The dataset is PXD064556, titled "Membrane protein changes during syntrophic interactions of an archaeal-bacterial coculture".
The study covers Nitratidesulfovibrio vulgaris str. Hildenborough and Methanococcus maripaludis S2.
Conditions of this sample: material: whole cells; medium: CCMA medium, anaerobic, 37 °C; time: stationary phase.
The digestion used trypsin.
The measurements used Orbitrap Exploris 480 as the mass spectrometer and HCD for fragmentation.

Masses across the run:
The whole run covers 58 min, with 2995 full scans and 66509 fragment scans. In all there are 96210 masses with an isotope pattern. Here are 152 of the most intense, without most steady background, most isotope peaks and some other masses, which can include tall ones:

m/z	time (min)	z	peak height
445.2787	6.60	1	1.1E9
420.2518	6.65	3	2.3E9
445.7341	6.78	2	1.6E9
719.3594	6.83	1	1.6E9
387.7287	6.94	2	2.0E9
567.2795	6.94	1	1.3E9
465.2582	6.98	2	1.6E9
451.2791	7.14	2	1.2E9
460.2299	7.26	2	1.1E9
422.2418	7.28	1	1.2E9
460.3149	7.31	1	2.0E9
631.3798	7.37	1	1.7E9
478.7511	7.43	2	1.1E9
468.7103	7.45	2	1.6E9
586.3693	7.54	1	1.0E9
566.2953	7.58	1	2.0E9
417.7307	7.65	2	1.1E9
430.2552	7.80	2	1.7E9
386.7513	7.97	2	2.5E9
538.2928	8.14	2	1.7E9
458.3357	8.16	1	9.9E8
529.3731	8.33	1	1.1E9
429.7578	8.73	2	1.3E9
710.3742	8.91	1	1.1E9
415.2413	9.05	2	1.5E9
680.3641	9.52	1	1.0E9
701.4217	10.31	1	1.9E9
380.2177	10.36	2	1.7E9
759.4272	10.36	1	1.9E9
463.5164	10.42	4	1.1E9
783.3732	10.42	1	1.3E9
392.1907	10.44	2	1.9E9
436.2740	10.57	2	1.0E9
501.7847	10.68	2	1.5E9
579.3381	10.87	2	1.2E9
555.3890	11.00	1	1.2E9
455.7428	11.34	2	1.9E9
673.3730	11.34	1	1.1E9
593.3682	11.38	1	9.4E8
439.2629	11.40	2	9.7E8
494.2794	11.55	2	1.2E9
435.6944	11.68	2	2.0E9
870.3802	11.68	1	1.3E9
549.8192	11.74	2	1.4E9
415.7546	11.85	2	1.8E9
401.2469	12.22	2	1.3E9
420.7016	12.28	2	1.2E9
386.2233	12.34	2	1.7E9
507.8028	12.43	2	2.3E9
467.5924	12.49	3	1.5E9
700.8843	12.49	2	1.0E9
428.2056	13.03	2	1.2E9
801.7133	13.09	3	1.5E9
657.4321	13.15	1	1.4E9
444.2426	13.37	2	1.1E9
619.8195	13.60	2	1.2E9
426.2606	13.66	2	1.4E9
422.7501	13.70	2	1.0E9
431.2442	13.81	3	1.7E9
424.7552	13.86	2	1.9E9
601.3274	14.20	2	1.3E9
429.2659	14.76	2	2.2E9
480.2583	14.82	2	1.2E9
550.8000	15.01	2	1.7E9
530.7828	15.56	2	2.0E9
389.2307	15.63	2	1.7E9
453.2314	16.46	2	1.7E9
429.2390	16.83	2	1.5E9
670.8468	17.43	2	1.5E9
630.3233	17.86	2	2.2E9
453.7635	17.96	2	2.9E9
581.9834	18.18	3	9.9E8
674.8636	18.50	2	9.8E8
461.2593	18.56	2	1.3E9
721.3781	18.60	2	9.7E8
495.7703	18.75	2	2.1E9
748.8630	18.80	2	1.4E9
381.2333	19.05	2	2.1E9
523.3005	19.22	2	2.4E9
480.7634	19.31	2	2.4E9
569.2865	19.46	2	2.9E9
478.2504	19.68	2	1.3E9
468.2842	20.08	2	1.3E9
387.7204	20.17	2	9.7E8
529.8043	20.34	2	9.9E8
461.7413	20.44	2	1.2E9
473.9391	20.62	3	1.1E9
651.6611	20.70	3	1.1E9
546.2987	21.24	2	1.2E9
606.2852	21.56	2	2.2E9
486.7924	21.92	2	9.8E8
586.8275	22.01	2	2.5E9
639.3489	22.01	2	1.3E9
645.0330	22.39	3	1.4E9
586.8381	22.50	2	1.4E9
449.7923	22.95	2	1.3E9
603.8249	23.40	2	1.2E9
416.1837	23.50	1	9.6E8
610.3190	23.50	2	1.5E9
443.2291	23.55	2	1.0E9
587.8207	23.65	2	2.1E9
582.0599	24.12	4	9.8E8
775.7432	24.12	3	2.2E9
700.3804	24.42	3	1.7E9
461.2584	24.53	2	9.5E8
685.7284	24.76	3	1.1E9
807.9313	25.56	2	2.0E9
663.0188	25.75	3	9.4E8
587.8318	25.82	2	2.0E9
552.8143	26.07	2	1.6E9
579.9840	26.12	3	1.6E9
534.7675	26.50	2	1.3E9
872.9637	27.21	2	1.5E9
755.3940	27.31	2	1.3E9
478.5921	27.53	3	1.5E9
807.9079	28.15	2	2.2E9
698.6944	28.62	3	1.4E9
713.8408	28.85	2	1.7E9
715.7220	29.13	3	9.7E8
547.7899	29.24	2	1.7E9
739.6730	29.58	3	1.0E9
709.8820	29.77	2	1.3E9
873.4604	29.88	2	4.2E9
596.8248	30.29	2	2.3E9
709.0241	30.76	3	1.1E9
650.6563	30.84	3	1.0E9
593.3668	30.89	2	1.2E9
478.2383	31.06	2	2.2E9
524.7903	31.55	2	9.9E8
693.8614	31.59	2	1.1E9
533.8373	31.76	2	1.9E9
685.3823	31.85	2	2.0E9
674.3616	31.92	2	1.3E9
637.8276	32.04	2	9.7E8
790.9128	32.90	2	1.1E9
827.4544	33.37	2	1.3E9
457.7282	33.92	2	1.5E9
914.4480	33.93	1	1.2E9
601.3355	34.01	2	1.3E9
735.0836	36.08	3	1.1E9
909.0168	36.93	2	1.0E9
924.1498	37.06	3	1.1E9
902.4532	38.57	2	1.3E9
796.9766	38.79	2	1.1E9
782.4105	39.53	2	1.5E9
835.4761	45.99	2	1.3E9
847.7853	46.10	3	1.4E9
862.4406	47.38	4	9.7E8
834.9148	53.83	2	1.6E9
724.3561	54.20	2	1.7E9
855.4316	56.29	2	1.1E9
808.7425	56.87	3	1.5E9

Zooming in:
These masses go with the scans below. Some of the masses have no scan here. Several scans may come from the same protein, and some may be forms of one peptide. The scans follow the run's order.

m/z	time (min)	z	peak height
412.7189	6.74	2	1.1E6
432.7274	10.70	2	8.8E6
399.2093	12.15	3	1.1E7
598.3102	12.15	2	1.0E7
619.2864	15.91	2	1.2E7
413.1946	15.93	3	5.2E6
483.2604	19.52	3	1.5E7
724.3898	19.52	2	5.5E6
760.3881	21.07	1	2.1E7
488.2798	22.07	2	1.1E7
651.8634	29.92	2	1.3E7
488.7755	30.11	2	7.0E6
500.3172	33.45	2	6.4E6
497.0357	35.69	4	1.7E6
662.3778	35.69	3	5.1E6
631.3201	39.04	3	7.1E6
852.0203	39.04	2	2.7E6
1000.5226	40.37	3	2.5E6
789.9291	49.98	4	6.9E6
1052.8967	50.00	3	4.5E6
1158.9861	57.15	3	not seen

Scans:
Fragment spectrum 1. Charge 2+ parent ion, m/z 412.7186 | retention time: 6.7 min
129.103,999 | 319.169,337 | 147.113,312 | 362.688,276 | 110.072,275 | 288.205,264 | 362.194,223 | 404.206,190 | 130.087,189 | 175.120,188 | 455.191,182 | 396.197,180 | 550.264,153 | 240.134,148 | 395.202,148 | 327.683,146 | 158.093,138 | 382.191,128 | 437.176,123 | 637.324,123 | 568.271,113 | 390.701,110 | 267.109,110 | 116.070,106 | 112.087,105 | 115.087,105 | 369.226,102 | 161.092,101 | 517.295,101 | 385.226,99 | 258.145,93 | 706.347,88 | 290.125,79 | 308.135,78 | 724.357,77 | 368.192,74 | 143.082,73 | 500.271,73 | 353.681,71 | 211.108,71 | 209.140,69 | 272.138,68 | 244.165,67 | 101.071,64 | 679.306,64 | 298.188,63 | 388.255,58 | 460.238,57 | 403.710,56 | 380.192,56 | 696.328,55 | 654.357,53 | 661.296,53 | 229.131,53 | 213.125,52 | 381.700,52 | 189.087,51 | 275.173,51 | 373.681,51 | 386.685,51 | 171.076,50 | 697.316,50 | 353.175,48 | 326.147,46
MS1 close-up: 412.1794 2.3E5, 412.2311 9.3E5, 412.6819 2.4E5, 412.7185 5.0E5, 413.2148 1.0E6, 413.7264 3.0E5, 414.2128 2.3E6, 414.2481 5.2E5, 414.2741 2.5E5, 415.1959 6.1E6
Assignment: unassigned

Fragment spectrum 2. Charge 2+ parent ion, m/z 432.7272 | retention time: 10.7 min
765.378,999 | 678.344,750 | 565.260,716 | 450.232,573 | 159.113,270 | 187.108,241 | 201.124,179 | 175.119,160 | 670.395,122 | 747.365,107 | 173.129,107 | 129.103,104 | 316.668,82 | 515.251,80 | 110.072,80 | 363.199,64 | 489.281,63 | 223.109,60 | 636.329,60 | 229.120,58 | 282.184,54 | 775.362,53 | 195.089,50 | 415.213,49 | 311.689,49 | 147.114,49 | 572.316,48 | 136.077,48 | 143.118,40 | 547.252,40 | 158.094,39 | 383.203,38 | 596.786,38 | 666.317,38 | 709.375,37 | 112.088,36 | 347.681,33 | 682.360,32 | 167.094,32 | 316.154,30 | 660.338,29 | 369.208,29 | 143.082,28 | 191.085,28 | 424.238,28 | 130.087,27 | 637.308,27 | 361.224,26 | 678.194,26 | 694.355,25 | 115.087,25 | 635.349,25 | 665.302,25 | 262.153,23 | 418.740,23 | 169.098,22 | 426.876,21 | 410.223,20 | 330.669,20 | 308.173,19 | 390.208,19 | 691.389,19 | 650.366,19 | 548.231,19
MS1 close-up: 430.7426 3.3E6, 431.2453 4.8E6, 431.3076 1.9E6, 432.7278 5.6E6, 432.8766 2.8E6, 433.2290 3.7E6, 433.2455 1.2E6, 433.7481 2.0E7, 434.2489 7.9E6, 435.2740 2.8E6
Assignment: VSLDSSTR (very strong)
Peak identities: {"imm. R-NH3": 112.09, "y1-NH3": 158.09, "a2": 159.11, "b2-H2O": 169.10, "int SL-CO": 173.13, "y1": 175.12, "b2": 187.11, "int SL": 201.12, "int LD": 229.12, "b3-H2O": 282.18, "int SLD": 316.15, "y6-H2O^2": 330.67, "y3": 363.20, "y4": 450.23, "y5-H2O": 547.25, "y5-NH3": 548.23, "y5": 565.26, "y6-H2O": 660.34, "y6": 678.34, "y7-H2O": 747.37, "y7": 765.38}

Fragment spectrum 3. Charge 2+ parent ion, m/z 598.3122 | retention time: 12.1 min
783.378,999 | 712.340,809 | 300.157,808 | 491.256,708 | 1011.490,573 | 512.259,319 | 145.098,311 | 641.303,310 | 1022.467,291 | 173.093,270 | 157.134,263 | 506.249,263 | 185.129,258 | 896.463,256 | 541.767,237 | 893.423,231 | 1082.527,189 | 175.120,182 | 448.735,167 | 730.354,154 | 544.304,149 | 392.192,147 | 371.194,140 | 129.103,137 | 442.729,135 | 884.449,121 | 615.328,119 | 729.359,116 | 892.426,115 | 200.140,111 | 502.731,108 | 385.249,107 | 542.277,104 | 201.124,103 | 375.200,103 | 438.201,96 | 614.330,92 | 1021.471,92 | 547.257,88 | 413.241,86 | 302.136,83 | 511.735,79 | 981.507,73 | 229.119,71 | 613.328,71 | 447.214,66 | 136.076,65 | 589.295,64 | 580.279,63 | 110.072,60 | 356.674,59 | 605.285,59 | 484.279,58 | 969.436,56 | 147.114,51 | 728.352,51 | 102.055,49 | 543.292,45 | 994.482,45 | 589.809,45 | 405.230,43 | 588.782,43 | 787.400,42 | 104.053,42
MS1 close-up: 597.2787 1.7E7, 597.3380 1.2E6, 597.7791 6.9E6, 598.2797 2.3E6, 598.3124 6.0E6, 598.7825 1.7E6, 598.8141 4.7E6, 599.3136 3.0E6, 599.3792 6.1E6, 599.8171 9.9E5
Assignment: LADLAAEHAER (very strong)
Peak identities: {"imm. E": 102.06, "imm. H": 110.07, "a2": 157.13, "y1": 175.12, "b2": 185.13, "int DL-CO": 201.12, "int DL": 229.12, "b3": 300.16, "y6^2": 356.67, "int ADLA": 371.19, "y3": 375.20, "a4": 385.25, "y7^2": 392.19, "b4": 413.24, "y8^2": 448.74, "b5": 484.28, "y9^2": 506.25, "y4": 512.26, "y10^2": 541.77, "y5": 641.30, "y6": 712.34, "y7": 783.38, "y8": 896.46, "y9": 1011.49, "y10": 1082.53}

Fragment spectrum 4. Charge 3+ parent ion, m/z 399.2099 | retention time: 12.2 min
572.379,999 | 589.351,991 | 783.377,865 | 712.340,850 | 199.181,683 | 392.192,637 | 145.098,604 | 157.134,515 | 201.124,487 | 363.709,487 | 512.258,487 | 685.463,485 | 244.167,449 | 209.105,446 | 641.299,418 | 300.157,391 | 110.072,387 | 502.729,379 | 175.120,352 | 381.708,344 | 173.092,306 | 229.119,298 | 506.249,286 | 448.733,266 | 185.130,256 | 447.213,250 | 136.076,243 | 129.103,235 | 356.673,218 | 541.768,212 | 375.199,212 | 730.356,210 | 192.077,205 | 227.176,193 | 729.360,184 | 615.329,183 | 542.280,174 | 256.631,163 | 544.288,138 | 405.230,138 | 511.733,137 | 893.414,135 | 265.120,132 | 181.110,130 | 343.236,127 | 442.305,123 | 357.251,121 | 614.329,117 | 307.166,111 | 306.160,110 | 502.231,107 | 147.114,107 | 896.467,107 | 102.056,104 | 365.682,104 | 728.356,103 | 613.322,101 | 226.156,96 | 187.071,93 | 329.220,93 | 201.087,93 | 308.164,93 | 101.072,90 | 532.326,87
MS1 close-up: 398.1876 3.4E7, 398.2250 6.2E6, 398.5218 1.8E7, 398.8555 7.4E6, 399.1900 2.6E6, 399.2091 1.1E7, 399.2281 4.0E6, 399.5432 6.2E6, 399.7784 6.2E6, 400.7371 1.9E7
The same neutral mass as scan 3, in a different charge state and at about the same time. The peaks in common include scan 3's y6, y6^2, y7, y7^2, y8, y8^2, y9^2 and y10^2.
Assignment: LADLAAEHAER (very strong)
Peak identities: {"imm. E": 102.06, "imm. H": 110.07, "a2": 157.13, "y1": 175.12, "b2": 185.13, "y4^2": 256.63, "b3": 300.16, "y6^2": 356.67, "y3": 375.20, "y7^2": 392.19, "y8^2": 448.73, "y9^2": 506.25, "y4": 512.26, "y10^2": 541.77, "y5": 641.30, "y6": 712.34, "y7": 783.38, "y8": 896.47}
Probably mixed in: LLSKLPK (2+, m/z 399.78): y1 147.11, b2 227.18, y2 244.17, y3 357.25, b4 442.31, y5 572.38, y6 685.46

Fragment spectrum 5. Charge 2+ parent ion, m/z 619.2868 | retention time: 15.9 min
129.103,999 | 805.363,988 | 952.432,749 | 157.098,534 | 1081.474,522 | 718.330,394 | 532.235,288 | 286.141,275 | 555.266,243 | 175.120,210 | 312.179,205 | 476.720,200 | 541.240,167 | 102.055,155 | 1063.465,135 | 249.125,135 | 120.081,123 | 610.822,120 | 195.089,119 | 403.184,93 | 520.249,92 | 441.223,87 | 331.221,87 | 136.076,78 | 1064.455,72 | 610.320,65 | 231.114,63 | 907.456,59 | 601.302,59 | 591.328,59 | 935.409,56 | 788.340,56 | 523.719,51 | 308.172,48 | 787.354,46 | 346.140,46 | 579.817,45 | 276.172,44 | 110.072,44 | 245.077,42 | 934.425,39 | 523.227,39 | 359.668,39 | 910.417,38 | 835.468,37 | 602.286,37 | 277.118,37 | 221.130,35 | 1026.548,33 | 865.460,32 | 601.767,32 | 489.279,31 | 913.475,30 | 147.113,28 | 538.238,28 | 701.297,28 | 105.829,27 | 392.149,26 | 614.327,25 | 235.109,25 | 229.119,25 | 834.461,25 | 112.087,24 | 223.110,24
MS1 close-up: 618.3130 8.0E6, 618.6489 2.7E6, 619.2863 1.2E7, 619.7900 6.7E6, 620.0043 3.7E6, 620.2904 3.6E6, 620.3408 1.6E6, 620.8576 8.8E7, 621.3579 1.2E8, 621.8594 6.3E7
Assignment: GVEFSYNEHR (very strong)
Peak identities: {"imm. E": 102.06, "imm. H": 110.07, "imm. R-NH3": 112.09, "imm. F": 120.08, "a2": 129.10, "imm. Y": 136.08, "b2": 157.10, "y1": 175.12, "int VE": 229.12, "int FS": 235.11, "int EF-CO": 249.13, "int EF": 277.12, "b3": 286.14, "y2": 312.18, "y5^2": 359.67, "y6^2": 403.18, "y3": 441.22, "y7^2": 476.72, "b9-H2O^2": 523.23, "b9-NH3^2": 523.72, "b9^2": 532.24, "y4-NH3": 538.24, "y8^2": 541.24, "y4": 555.27, "y5-NH3": 701.30, "y5": 718.33, "y6-H2O": 787.35, "y6-NH3": 788.34, "y6": 805.36, "y7-H2O": 934.43, "y7-NH3": 935.41, "y7": 952.43, "y8-NH3": 1064.46, "y8": 1081.47}

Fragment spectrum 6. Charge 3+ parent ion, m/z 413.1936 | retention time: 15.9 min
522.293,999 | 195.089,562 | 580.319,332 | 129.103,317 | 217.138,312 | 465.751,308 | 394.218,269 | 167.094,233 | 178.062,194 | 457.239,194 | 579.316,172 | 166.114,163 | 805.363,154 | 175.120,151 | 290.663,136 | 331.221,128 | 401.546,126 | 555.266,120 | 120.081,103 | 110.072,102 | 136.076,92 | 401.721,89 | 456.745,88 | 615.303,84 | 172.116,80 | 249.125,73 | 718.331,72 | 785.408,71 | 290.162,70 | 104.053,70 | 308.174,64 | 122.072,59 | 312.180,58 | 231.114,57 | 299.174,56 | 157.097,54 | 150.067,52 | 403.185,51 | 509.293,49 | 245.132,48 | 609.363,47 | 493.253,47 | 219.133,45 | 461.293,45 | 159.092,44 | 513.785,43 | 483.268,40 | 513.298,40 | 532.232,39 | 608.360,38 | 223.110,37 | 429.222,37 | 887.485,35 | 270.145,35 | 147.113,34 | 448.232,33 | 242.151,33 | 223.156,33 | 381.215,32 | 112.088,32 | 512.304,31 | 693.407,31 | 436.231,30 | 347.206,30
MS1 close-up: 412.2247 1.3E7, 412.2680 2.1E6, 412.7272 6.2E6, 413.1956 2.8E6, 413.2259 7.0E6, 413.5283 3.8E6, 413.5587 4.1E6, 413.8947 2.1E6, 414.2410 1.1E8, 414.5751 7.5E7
The same neutral mass as scan 5, at another charge and at about the same time. The peaks in common include that scan's b2, b9^2, y1, y2, y4, y5, y6 and y6^2.
Assignment: GVEFSYNEHR (very strong)
Peak identities: {"imm. H": 110.07, "imm. R-NH3": 112.09, "imm. F": 120.08, "a2": 129.10, "imm. Y": 136.08, "b2": 157.10, "y1": 175.12, "y2": 312.18, "y6^2": 403.19, "b9^2": 532.23, "y4": 555.27, "y5": 718.33, "y6": 805.36}

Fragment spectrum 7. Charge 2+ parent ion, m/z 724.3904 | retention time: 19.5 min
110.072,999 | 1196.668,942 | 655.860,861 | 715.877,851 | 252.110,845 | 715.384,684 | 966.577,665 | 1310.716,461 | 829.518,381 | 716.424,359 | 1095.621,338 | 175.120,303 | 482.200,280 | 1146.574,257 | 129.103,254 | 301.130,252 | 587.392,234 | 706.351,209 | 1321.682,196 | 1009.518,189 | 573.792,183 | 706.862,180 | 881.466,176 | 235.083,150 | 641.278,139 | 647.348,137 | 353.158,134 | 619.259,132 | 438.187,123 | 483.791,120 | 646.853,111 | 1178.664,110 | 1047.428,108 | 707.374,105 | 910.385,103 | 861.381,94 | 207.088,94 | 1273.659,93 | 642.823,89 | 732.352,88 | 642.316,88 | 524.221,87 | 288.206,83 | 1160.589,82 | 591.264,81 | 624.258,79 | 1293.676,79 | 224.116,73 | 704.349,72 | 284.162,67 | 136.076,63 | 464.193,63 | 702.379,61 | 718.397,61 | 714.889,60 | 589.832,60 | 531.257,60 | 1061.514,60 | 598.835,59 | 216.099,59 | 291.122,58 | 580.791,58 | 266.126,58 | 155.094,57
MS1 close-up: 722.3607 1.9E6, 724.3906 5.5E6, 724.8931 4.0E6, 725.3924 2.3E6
Assignment: HNTEHLESLVLR (very strong)
Peak identities: {"imm. H": 110.07, "y1": 175.12, "int NT": 216.10, "a2": 224.12, "b2-NH3": 235.08, "b2": 252.11, "y2": 288.21, "b3": 353.16, "b4-H2O": 464.19, "b4": 482.20, "y8^2": 483.79, "b9^2": 531.26, "b10^2": 580.79, "y5": 587.39, "y10-H2O^2": 589.83, "a5": 591.26, "y10^2": 598.84, "b5": 619.26, "y11-H2O^2": 646.85, "y11-NH3^2": 647.35, "y11^2": 655.86, "a6": 704.35, "p-H2O^2": 715.38, "p-NH3^2": 715.88, "y6": 716.42, "b6": 732.35, "y7": 829.52, "b7": 861.38, "y8": 966.58, "b9": 1061.51, "y9": 1095.62, "b10": 1160.59, "y10-H2O": 1178.66, "y10": 1196.67, "b11": 1273.66, "y11-NH3": 1293.68, "y11": 1310.72}

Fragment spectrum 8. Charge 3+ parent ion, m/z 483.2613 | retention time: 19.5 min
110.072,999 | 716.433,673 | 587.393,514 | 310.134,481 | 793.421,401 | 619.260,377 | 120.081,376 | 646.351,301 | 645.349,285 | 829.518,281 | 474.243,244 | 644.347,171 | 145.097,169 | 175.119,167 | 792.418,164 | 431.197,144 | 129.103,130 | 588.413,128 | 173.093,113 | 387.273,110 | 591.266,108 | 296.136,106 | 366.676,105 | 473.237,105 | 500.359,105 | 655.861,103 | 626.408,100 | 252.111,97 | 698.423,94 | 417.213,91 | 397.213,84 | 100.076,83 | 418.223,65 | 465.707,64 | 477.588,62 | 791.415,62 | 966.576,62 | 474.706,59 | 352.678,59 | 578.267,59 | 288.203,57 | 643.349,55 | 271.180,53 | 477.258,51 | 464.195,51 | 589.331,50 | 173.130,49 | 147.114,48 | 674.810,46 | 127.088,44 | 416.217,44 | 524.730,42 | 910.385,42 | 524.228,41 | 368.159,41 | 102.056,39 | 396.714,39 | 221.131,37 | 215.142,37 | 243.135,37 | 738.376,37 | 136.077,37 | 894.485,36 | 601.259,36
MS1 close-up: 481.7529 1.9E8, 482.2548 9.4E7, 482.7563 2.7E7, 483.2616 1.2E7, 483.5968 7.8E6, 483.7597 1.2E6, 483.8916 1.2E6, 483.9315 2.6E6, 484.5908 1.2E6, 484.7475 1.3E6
The same neutral mass as scan 7, at another charge and at about the same time. The peaks in common include that scan's b5, y1, y2, y5, y6, y7, y8 and y11^2.
Assignment: HNTEHLESLVLR (very strong)
Peak identities: {"imm. E": 102.06, "imm. H": 110.07, "y1": 175.12, "int LE-CO": 215.14, "int LE": 243.14, "b2": 252.11, "y2-NH3": 271.18, "y2": 288.20, "b5^2": 310.13, "b6^2": 366.68, "int TEH": 368.16, "y3": 387.27, "b7^2": 431.20, "b4-H2O": 464.20, "b8-H2O^2": 465.71, "p-H2O^3": 477.26, "p-NH3^3": 477.59, "y4": 500.36, "y5": 587.39, "a5": 591.27, "b5": 619.26, "y11^2": 655.86, "y6-H2O": 698.42, "y6": 716.43, "y7": 829.52, "y8": 966.58}

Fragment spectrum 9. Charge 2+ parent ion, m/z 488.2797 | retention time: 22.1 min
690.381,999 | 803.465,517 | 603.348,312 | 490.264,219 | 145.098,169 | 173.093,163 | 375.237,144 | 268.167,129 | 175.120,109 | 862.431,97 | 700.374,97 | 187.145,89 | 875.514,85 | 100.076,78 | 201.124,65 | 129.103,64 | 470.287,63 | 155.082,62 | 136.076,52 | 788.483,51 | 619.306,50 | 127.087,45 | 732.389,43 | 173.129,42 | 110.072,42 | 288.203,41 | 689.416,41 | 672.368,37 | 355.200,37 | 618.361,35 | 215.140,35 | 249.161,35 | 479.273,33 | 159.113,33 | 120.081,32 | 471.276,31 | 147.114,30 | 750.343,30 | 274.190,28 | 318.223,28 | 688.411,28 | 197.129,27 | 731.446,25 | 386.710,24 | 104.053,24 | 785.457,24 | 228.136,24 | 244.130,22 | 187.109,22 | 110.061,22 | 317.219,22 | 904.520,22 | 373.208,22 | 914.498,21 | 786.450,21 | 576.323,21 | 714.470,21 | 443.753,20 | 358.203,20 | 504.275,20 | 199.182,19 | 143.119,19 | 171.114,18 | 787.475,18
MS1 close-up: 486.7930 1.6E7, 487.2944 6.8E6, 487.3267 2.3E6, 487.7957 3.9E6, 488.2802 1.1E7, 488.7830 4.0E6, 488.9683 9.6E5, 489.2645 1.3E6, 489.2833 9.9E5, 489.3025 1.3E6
Assignment: ATLSLDTVR (very strong)
Peak identities: {"a2": 145.10, "b2-H2O": 155.08, "b2": 173.09, "int LS-CO": 173.13, "y1": 175.12, "int TL-CO": 187.15, "int TL-H2O": 197.13, "int LS": 201.12, "int TL": 215.14, "b3-H2O": 268.17, "y2": 274.19, "b4-H2O": 355.20, "b4": 373.21, "y3": 375.24, "y8-H2O^2": 443.75, "p-H2O^2": 479.27, "y4": 490.26, "y5": 603.35, "y6-H2O": 672.37, "y6": 690.38, "y7-H2O": 785.46, "y7": 803.47, "y8": 904.52}

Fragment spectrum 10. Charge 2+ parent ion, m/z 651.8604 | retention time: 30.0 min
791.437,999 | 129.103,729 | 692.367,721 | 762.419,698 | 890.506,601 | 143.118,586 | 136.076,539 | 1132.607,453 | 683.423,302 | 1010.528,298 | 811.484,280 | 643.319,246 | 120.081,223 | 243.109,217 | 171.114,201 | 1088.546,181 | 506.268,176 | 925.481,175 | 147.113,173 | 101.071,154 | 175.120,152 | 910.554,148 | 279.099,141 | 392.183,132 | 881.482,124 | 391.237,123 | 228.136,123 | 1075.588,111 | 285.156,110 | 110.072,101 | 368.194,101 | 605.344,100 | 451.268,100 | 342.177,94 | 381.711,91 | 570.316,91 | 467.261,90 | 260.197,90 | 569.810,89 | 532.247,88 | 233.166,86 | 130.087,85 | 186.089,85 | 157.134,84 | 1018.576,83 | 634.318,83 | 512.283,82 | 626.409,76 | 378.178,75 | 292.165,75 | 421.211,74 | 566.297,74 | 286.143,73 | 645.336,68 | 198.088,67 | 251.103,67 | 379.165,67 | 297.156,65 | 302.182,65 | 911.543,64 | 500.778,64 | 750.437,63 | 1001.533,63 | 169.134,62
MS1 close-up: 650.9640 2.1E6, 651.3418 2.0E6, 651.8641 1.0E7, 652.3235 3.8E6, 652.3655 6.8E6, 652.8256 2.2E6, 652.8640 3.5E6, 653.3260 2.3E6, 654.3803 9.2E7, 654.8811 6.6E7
Assignment: GLGGQVVSVDMLK (very strong)
Peak identities: {"imm. Q": 101.07, "y1-H2O": 129.10, "y1-NH3": 130.09, "a2": 143.12, "y1": 147.11, "b2": 171.11, "int GQ": 186.09, "b3": 228.14, "int GGQ": 243.11, "y2": 260.20, "b4": 285.16, "int GGQV": 342.18, "y3": 391.24, "y9-H2O^2": 500.78, "y4": 506.27, "b6": 512.28, "y6": 692.37, "y7": 791.44, "y8": 890.51, "y9-NH3": 1001.53, "y9": 1018.58, "y10": 1075.59, "y11": 1132.61}
Probably mixed in: YDIVQGPQLLR (2+, m/z 651.37): y1 175.12, b2 279.10, b3 392.18, y6 683.42, y7 811.48, y8 910.55

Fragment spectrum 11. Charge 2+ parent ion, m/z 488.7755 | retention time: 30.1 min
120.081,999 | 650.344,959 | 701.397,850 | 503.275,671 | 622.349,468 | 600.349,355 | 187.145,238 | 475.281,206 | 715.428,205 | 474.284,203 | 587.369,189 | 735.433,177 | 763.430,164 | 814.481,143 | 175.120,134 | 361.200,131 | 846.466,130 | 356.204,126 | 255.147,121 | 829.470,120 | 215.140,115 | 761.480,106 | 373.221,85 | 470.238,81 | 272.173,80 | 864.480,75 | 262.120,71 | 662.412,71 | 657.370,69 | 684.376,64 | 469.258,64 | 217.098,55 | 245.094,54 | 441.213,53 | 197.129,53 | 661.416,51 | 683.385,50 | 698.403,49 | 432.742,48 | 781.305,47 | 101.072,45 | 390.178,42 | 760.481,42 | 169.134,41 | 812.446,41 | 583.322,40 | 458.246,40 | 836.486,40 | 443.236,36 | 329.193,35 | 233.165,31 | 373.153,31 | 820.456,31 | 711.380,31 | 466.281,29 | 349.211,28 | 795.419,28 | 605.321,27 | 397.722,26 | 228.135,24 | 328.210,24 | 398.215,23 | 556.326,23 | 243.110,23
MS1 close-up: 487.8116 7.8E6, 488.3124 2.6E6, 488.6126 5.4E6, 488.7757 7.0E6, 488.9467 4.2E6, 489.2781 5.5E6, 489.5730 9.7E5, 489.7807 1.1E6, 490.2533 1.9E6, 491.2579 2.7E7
Assignment: FNQLLWR (very strong)
Peak identities: {"imm. Q": 101.07, "imm. F": 120.08, "y1": 175.12, "b2-NH3": 245.09, "b2": 262.12, "y2": 361.20, "b3-NH3": 373.15, "b3": 390.18, "y3": 474.28, "y4": 587.37, "y5-NH3": 698.40, "y5": 715.43, "y6-NH3": 812.45, "y6": 829.47}
Probably mixed in: RGAAFFITLNTPR (3+, m/z 488.61): y2 272.17, b4 356.20, y3 373.22, b5 503.28, y5 600.35, b6 650.34, y6 701.40, b7 763.43, y7 814.48, b8 864.48

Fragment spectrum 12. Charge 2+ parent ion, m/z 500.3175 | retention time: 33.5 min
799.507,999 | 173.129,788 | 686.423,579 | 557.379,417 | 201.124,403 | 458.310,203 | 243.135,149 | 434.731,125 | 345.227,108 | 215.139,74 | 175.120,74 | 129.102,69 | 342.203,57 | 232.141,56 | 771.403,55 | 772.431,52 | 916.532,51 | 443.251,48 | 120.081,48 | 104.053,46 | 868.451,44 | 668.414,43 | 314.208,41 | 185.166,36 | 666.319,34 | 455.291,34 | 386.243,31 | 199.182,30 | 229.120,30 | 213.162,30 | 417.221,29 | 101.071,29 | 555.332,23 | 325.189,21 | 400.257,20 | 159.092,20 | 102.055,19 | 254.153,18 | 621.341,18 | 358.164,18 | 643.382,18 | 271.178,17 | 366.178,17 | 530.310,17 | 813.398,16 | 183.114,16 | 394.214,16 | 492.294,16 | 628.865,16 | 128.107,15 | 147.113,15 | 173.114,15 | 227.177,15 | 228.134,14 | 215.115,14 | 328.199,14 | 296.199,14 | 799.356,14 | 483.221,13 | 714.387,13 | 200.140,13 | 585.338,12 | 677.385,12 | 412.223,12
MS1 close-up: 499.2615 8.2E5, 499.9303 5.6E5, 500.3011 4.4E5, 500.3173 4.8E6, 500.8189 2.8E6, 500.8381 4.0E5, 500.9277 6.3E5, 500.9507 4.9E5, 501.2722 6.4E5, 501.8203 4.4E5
Assignment: TVIEVLIGR (very strong)
Peak identities: {"imm. E": 102.06, "a2": 173.13, "y1": 175.12, "b2-H2O": 183.11, "int VI-CO": 185.17, "int LI-CO": 199.18, "b2": 201.12, "int VI": 213.16, "y2-NH3": 215.12, "int IE-CO": 215.14, "int LI": 227.18, "int EV": 229.12, "y2": 232.14, "int IE": 243.14, "b3-H2O": 296.20, "b3": 314.21, "y3-NH3": 328.20, "int VIE": 342.20, "y3": 345.23, "y7^2": 400.26, "b4": 443.25, "int IEVL": 455.29, "y4": 458.31, "y5": 557.38, "y6-H2O": 668.41, "y6": 686.42, "y7": 799.51}

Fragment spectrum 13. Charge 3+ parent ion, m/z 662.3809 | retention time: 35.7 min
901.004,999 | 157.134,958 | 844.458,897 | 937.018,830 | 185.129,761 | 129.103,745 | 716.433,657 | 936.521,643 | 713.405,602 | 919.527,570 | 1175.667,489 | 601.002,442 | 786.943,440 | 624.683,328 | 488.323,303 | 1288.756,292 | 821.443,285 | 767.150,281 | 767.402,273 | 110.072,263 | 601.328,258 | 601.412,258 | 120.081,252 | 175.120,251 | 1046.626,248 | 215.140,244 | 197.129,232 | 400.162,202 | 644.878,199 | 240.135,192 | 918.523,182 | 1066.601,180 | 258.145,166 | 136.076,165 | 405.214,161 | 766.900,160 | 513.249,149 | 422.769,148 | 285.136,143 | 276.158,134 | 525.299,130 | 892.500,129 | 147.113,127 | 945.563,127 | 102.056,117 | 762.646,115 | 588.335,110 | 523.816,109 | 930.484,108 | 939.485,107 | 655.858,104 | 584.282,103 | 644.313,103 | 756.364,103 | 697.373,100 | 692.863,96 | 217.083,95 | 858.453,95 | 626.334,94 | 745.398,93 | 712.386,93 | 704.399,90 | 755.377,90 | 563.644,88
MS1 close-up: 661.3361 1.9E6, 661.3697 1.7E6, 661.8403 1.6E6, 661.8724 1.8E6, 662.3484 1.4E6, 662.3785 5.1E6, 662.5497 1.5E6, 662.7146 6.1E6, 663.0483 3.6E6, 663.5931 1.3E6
Assignment: LALDFHLETTKDLSLLR (very strong)
Peak identities: {"imm. E": 102.06, "imm. H": 110.07, "imm. F": 120.08, "a2": 157.13, "y1": 175.12, "b2": 185.13, "int FH": 285.14, "int DFH": 400.16, "y7^2": 422.77, "y4": 488.32, "int LDFH": 513.25, "y9^2": 523.82, "y10^2": 588.34, "y15^3": 601.00, "y5": 601.41, "y16^3": 624.68, "b11-H2O^2": 626.33, "y11^2": 644.88, "b12^2": 692.86, "b6": 697.37, "y12-H2O^2": 704.40, "y12^2": 713.41, "y6": 716.43, "y13^2": 786.94, "y14^2": 844.46, "y15-NH3^2": 892.50, "y15^2": 901.00, "y16^2": 936.52, "y16^2+i": 937.02, "b8": 939.49, "y8": 945.56, "y9": 1046.63, "y10": 1175.67, "y11": 1288.76}

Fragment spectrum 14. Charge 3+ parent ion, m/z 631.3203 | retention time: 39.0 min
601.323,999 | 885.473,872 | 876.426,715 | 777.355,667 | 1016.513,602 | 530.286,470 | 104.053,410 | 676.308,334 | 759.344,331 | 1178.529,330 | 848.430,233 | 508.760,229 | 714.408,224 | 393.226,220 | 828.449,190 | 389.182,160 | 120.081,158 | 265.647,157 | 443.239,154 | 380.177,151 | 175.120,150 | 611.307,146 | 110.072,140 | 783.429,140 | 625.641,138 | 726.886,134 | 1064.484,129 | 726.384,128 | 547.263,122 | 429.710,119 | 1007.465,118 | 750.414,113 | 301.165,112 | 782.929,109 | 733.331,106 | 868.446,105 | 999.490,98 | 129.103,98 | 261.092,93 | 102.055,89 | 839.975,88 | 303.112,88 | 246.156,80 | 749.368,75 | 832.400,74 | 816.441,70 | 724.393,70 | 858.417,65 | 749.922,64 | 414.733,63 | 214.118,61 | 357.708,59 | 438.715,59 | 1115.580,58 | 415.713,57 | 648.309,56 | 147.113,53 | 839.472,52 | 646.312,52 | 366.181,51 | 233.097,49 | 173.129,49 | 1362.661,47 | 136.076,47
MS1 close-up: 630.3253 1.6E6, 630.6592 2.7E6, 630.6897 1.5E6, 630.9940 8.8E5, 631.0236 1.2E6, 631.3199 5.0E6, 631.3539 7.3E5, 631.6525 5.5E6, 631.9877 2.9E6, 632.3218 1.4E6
Assignment: GRDAFETVMGNIAHFAR (very strong)
Peak identities: {"imm. E": 102.06, "imm. M": 104.05, "imm. H": 110.07, "imm. F": 120.08, "y1": 175.12, "y2": 246.16, "y4^2": 265.65, "y5^2": 301.17, "int MGN": 303.11, "y6^2": 357.71, "b7-H2O^2": 380.18, "b7^2": 389.18, "y3": 393.23, "y7^2": 414.73, "b8-H2O^2": 429.71, "b8^2": 438.72, "y8^2": 443.24, "y9^2": 508.76, "y4": 530.29, "b5": 547.26, "y5": 601.32, "p-NH3^3": 625.64, "b12^2": 646.31, "a6": 648.31, "b6": 676.31, "y6": 714.41, "b7-H2O": 759.34, "b7": 777.36, "y7": 828.45, "a8": 848.43, "b8-H2O": 858.42, "y8-NH3": 868.45, "b8": 876.43, "y8": 885.47, "y9-NH3": 999.49, "b9": 1007.47, "y9": 1016.51, "b10": 1064.48, "y10": 1115.58, "b11": 1178.53, "b13": 1362.66}

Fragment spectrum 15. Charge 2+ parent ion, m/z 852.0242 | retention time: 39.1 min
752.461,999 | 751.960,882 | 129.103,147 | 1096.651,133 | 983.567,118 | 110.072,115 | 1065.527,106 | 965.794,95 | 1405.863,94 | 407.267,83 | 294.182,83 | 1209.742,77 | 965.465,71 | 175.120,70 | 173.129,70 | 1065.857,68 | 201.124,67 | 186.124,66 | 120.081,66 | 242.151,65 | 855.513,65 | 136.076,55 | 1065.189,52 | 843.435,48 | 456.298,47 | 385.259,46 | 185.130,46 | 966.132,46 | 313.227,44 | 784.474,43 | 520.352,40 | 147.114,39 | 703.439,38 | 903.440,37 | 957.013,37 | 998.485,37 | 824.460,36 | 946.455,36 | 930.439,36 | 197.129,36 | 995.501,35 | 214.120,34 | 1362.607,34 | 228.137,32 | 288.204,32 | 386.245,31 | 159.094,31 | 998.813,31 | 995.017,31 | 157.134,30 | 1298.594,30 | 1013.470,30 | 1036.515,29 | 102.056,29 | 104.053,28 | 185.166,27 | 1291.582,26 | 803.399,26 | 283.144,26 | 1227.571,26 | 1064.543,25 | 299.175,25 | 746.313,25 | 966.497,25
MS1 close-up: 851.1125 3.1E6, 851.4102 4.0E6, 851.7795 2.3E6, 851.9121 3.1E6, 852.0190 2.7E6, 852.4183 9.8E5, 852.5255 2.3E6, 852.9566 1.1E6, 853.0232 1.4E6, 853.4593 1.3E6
Assignment: SLPPVIIQATNIAPLR (very strong)
Peak identities: {"a2": 173.13, "y1": 175.12, "b2": 201.12, "y2": 288.20, "int PPV": 294.18, "int NIA": 299.18, "y3": 385.26, "int LPPV": 407.27, "y4": 456.30, "int PPVII": 520.35, "y13^2": 703.44, "y14^2": 751.96, "y14^2+i": 752.46, "y7": 784.47, "y8": 855.51, "y9": 983.57, "y10": 1096.65, "y11": 1209.74, "y13": 1405.86}

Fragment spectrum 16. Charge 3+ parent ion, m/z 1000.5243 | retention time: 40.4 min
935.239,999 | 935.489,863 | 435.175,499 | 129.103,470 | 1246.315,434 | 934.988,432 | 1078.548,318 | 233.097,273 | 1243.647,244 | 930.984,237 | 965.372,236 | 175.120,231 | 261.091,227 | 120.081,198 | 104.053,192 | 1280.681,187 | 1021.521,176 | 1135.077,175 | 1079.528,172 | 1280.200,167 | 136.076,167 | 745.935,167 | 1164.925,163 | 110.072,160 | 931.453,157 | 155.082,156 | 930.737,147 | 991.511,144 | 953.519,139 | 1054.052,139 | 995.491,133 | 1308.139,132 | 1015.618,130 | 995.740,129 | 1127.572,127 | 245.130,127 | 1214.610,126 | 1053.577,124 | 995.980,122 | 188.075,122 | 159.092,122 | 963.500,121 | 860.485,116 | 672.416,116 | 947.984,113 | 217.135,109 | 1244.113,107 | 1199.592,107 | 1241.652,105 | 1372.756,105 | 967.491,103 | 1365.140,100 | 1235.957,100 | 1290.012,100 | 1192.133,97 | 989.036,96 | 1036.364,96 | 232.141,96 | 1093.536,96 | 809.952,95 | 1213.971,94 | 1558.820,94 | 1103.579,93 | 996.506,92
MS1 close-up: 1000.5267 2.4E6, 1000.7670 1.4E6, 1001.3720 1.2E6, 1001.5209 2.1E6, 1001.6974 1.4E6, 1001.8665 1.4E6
Assignment: no reliable match

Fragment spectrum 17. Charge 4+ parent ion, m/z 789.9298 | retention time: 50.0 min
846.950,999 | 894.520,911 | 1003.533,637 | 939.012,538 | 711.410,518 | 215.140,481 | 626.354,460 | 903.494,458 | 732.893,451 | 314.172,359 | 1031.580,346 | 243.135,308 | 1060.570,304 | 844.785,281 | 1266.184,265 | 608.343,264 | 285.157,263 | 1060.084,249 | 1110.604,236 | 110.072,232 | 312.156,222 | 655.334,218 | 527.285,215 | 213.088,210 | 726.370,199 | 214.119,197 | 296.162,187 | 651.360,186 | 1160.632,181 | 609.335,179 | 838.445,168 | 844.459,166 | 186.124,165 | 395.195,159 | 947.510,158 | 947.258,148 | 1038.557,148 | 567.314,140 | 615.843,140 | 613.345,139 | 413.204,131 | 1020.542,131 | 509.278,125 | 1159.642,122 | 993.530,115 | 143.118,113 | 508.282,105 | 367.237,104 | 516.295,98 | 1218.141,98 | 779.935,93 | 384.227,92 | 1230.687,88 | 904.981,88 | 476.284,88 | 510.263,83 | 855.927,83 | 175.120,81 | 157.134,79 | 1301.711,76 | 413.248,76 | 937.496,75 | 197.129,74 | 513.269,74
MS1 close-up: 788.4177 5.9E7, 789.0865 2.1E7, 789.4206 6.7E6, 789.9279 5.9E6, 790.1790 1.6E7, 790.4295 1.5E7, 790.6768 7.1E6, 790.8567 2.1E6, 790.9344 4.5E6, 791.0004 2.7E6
Assignment: EIAVNVPDVTIEAIIDYAAQHPALHTLSR (very strong)
Peak identities: {"imm. H": 110.07, "y1": 175.12, "int VN-CO": 186.12, "int VP": 197.13, "int PD": 213.09, "int VN": 214.12, "a2": 215.14, "b2": 243.14, "int AVN": 285.16, "b3-H2O": 296.16, "int VPD": 312.16, "b3": 314.17, "int AVNV": 384.23, "int PDVT": 413.20, "b4": 413.25, "y4": 476.28, "b5-H2O": 509.28, "b5-NH3": 510.26, "y9^2": 516.30, "b5": 527.29, "b6-H2O": 608.34, "b6-NH3": 609.34, "y5": 613.35, "y11^2": 615.84, "b6": 626.35, "y12^2": 651.36, "int PDVTIE": 655.33, "y13^2": 732.89, "b8": 838.45, "y23^3": 844.46, "y15^2": 846.95, "y8": 894.52, "y16^2": 903.49, "b9": 937.50, "y17^2": 939.01, "y18^2": 1003.53, "b10-H2O": 1020.54, "y9": 1031.58, "b10": 1038.56, "y19^2": 1060.08, "y20^2": 1110.60, "y10": 1159.64, "y11": 1230.69, "y23^2": 1266.18, "y12": 1301.71}

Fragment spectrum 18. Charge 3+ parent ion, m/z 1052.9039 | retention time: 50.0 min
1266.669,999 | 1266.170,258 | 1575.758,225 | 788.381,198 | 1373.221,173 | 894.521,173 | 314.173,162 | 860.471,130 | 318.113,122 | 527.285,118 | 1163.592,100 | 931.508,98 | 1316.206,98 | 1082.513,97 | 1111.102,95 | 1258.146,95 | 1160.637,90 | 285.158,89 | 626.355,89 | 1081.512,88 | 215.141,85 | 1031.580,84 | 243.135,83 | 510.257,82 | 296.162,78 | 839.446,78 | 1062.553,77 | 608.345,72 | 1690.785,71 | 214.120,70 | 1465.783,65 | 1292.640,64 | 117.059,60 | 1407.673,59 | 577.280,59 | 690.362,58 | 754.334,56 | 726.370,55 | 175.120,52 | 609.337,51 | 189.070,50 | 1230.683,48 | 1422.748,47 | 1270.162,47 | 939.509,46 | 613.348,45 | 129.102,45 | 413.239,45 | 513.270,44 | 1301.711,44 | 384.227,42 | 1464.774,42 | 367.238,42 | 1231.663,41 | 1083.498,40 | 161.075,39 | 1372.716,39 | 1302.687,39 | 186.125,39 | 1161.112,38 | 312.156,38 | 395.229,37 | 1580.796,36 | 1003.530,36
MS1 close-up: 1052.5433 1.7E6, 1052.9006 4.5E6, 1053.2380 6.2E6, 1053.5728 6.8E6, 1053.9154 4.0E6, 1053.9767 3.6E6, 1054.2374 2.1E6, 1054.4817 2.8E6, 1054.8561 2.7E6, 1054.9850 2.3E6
The same neutral mass as scan 17, at another charge and at about the same time. Recurring here: that scan's y1, y5, y8, y9, y11, y12, y18^2 and y23^2.
Assignment: EIAVNVPDVTIEAIIDYAAQHPALHTLSR (strong)
Peak identities: {"y1": 175.12, "a2": 215.14, "b2": 243.14, "int AVN": 285.16, "b3-H2O": 296.16, "int VPD": 312.16, "b3": 314.17, "int AVNV": 384.23, "b4-H2O": 395.23, "b4": 413.24, "b5-NH3": 510.26, "b5": 527.29, "b6-H2O": 608.35, "y5": 613.35, "b6": 626.36, "y8": 894.52, "y18^2": 1003.53, "y9": 1031.58, "y11": 1230.68, "y23^2": 1266.17, "y12": 1301.71, "y25^2": 1372.72}

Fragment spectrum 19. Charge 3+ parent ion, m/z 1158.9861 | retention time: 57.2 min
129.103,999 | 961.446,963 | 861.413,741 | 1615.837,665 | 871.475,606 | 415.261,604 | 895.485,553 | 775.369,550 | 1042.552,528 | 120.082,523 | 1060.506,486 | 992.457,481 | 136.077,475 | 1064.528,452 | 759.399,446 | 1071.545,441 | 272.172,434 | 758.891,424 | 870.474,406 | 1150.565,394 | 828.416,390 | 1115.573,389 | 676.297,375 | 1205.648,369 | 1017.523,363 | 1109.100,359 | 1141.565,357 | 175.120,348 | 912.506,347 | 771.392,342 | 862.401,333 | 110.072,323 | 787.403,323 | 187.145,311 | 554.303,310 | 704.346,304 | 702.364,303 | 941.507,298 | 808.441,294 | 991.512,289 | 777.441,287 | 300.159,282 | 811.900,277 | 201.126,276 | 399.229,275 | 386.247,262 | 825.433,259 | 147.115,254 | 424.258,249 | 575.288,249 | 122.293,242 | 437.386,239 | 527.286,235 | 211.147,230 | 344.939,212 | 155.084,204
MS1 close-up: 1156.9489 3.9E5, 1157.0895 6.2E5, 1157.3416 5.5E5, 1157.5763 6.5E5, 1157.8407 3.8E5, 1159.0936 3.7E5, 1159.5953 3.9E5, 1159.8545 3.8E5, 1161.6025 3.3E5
Assignment: not identified

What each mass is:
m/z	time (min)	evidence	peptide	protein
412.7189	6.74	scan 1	unassigned	-
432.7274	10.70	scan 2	VSLDSSTR	Radical SAM domain protein (Q726V2)
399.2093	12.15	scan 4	LADLAAEHAER	Radical SAM domain protein (Q726V2)
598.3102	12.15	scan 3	LADLAAEHAER	Radical SAM domain protein (Q726V2)
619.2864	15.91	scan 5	GVEFSYNEHR	Radical SAM domain protein (Q726V2)
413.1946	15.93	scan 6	GVEFSYNEHR	Radical SAM domain protein (Q726V2)
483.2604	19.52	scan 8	HNTEHLESLVLR	Radical SAM domain protein (Q726V2)
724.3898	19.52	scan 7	HNTEHLESLVLR	Radical SAM domain protein (Q726V2)
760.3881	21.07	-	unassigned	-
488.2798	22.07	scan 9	ATLSLDTVR	Radical SAM domain protein (Q726V2)
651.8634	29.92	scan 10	GLGGQVVSVDMLK	Radical SAM domain protein (Q726V2)
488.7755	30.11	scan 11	FNQLLWR	Radical SAM domain protein (Q726V2)
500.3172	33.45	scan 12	TVIEVLIGR	Radical SAM domain protein (Q726V2)
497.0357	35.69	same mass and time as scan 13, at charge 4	LALDFHLETTKDLSLLR	Radical SAM domain protein (Q726V2)
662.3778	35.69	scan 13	LALDFHLETTKDLSLLR	Radical SAM domain protein (Q726V2)
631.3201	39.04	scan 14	GRDAFETVMGNIAHFAR	Radical SAM domain protein (Q726V2)
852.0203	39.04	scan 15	SLPPVIIQATNIAPLR	Radical SAM domain protein (Q726V2)
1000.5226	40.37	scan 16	unassigned	-
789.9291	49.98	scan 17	EIAVNVPDVTIEAIIDYAAQHPALHTLSR	Radical SAM domain protein (Q726V2)
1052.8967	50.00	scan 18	EIAVNVPDVTIEAIIDYAAQHPALHTLSR	Radical SAM domain protein (Q726V2)
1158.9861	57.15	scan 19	unassigned	-

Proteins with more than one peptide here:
- Scans 2, 3, 4, 5, 6, 7, 8, 9, 10, 11, 12, 13, 14, 15, 17 and 18: 12 peptides of Radical SAM domain protein (DVU_3004, Q726V2, Nitratidesulfovibrio vulgaris). These scans cover residues 56-71, 83-91, 163-183, 189-201, 239-284, 349-357, 422-429, 437-453, 467-478 and 608-614 of its 624 residues.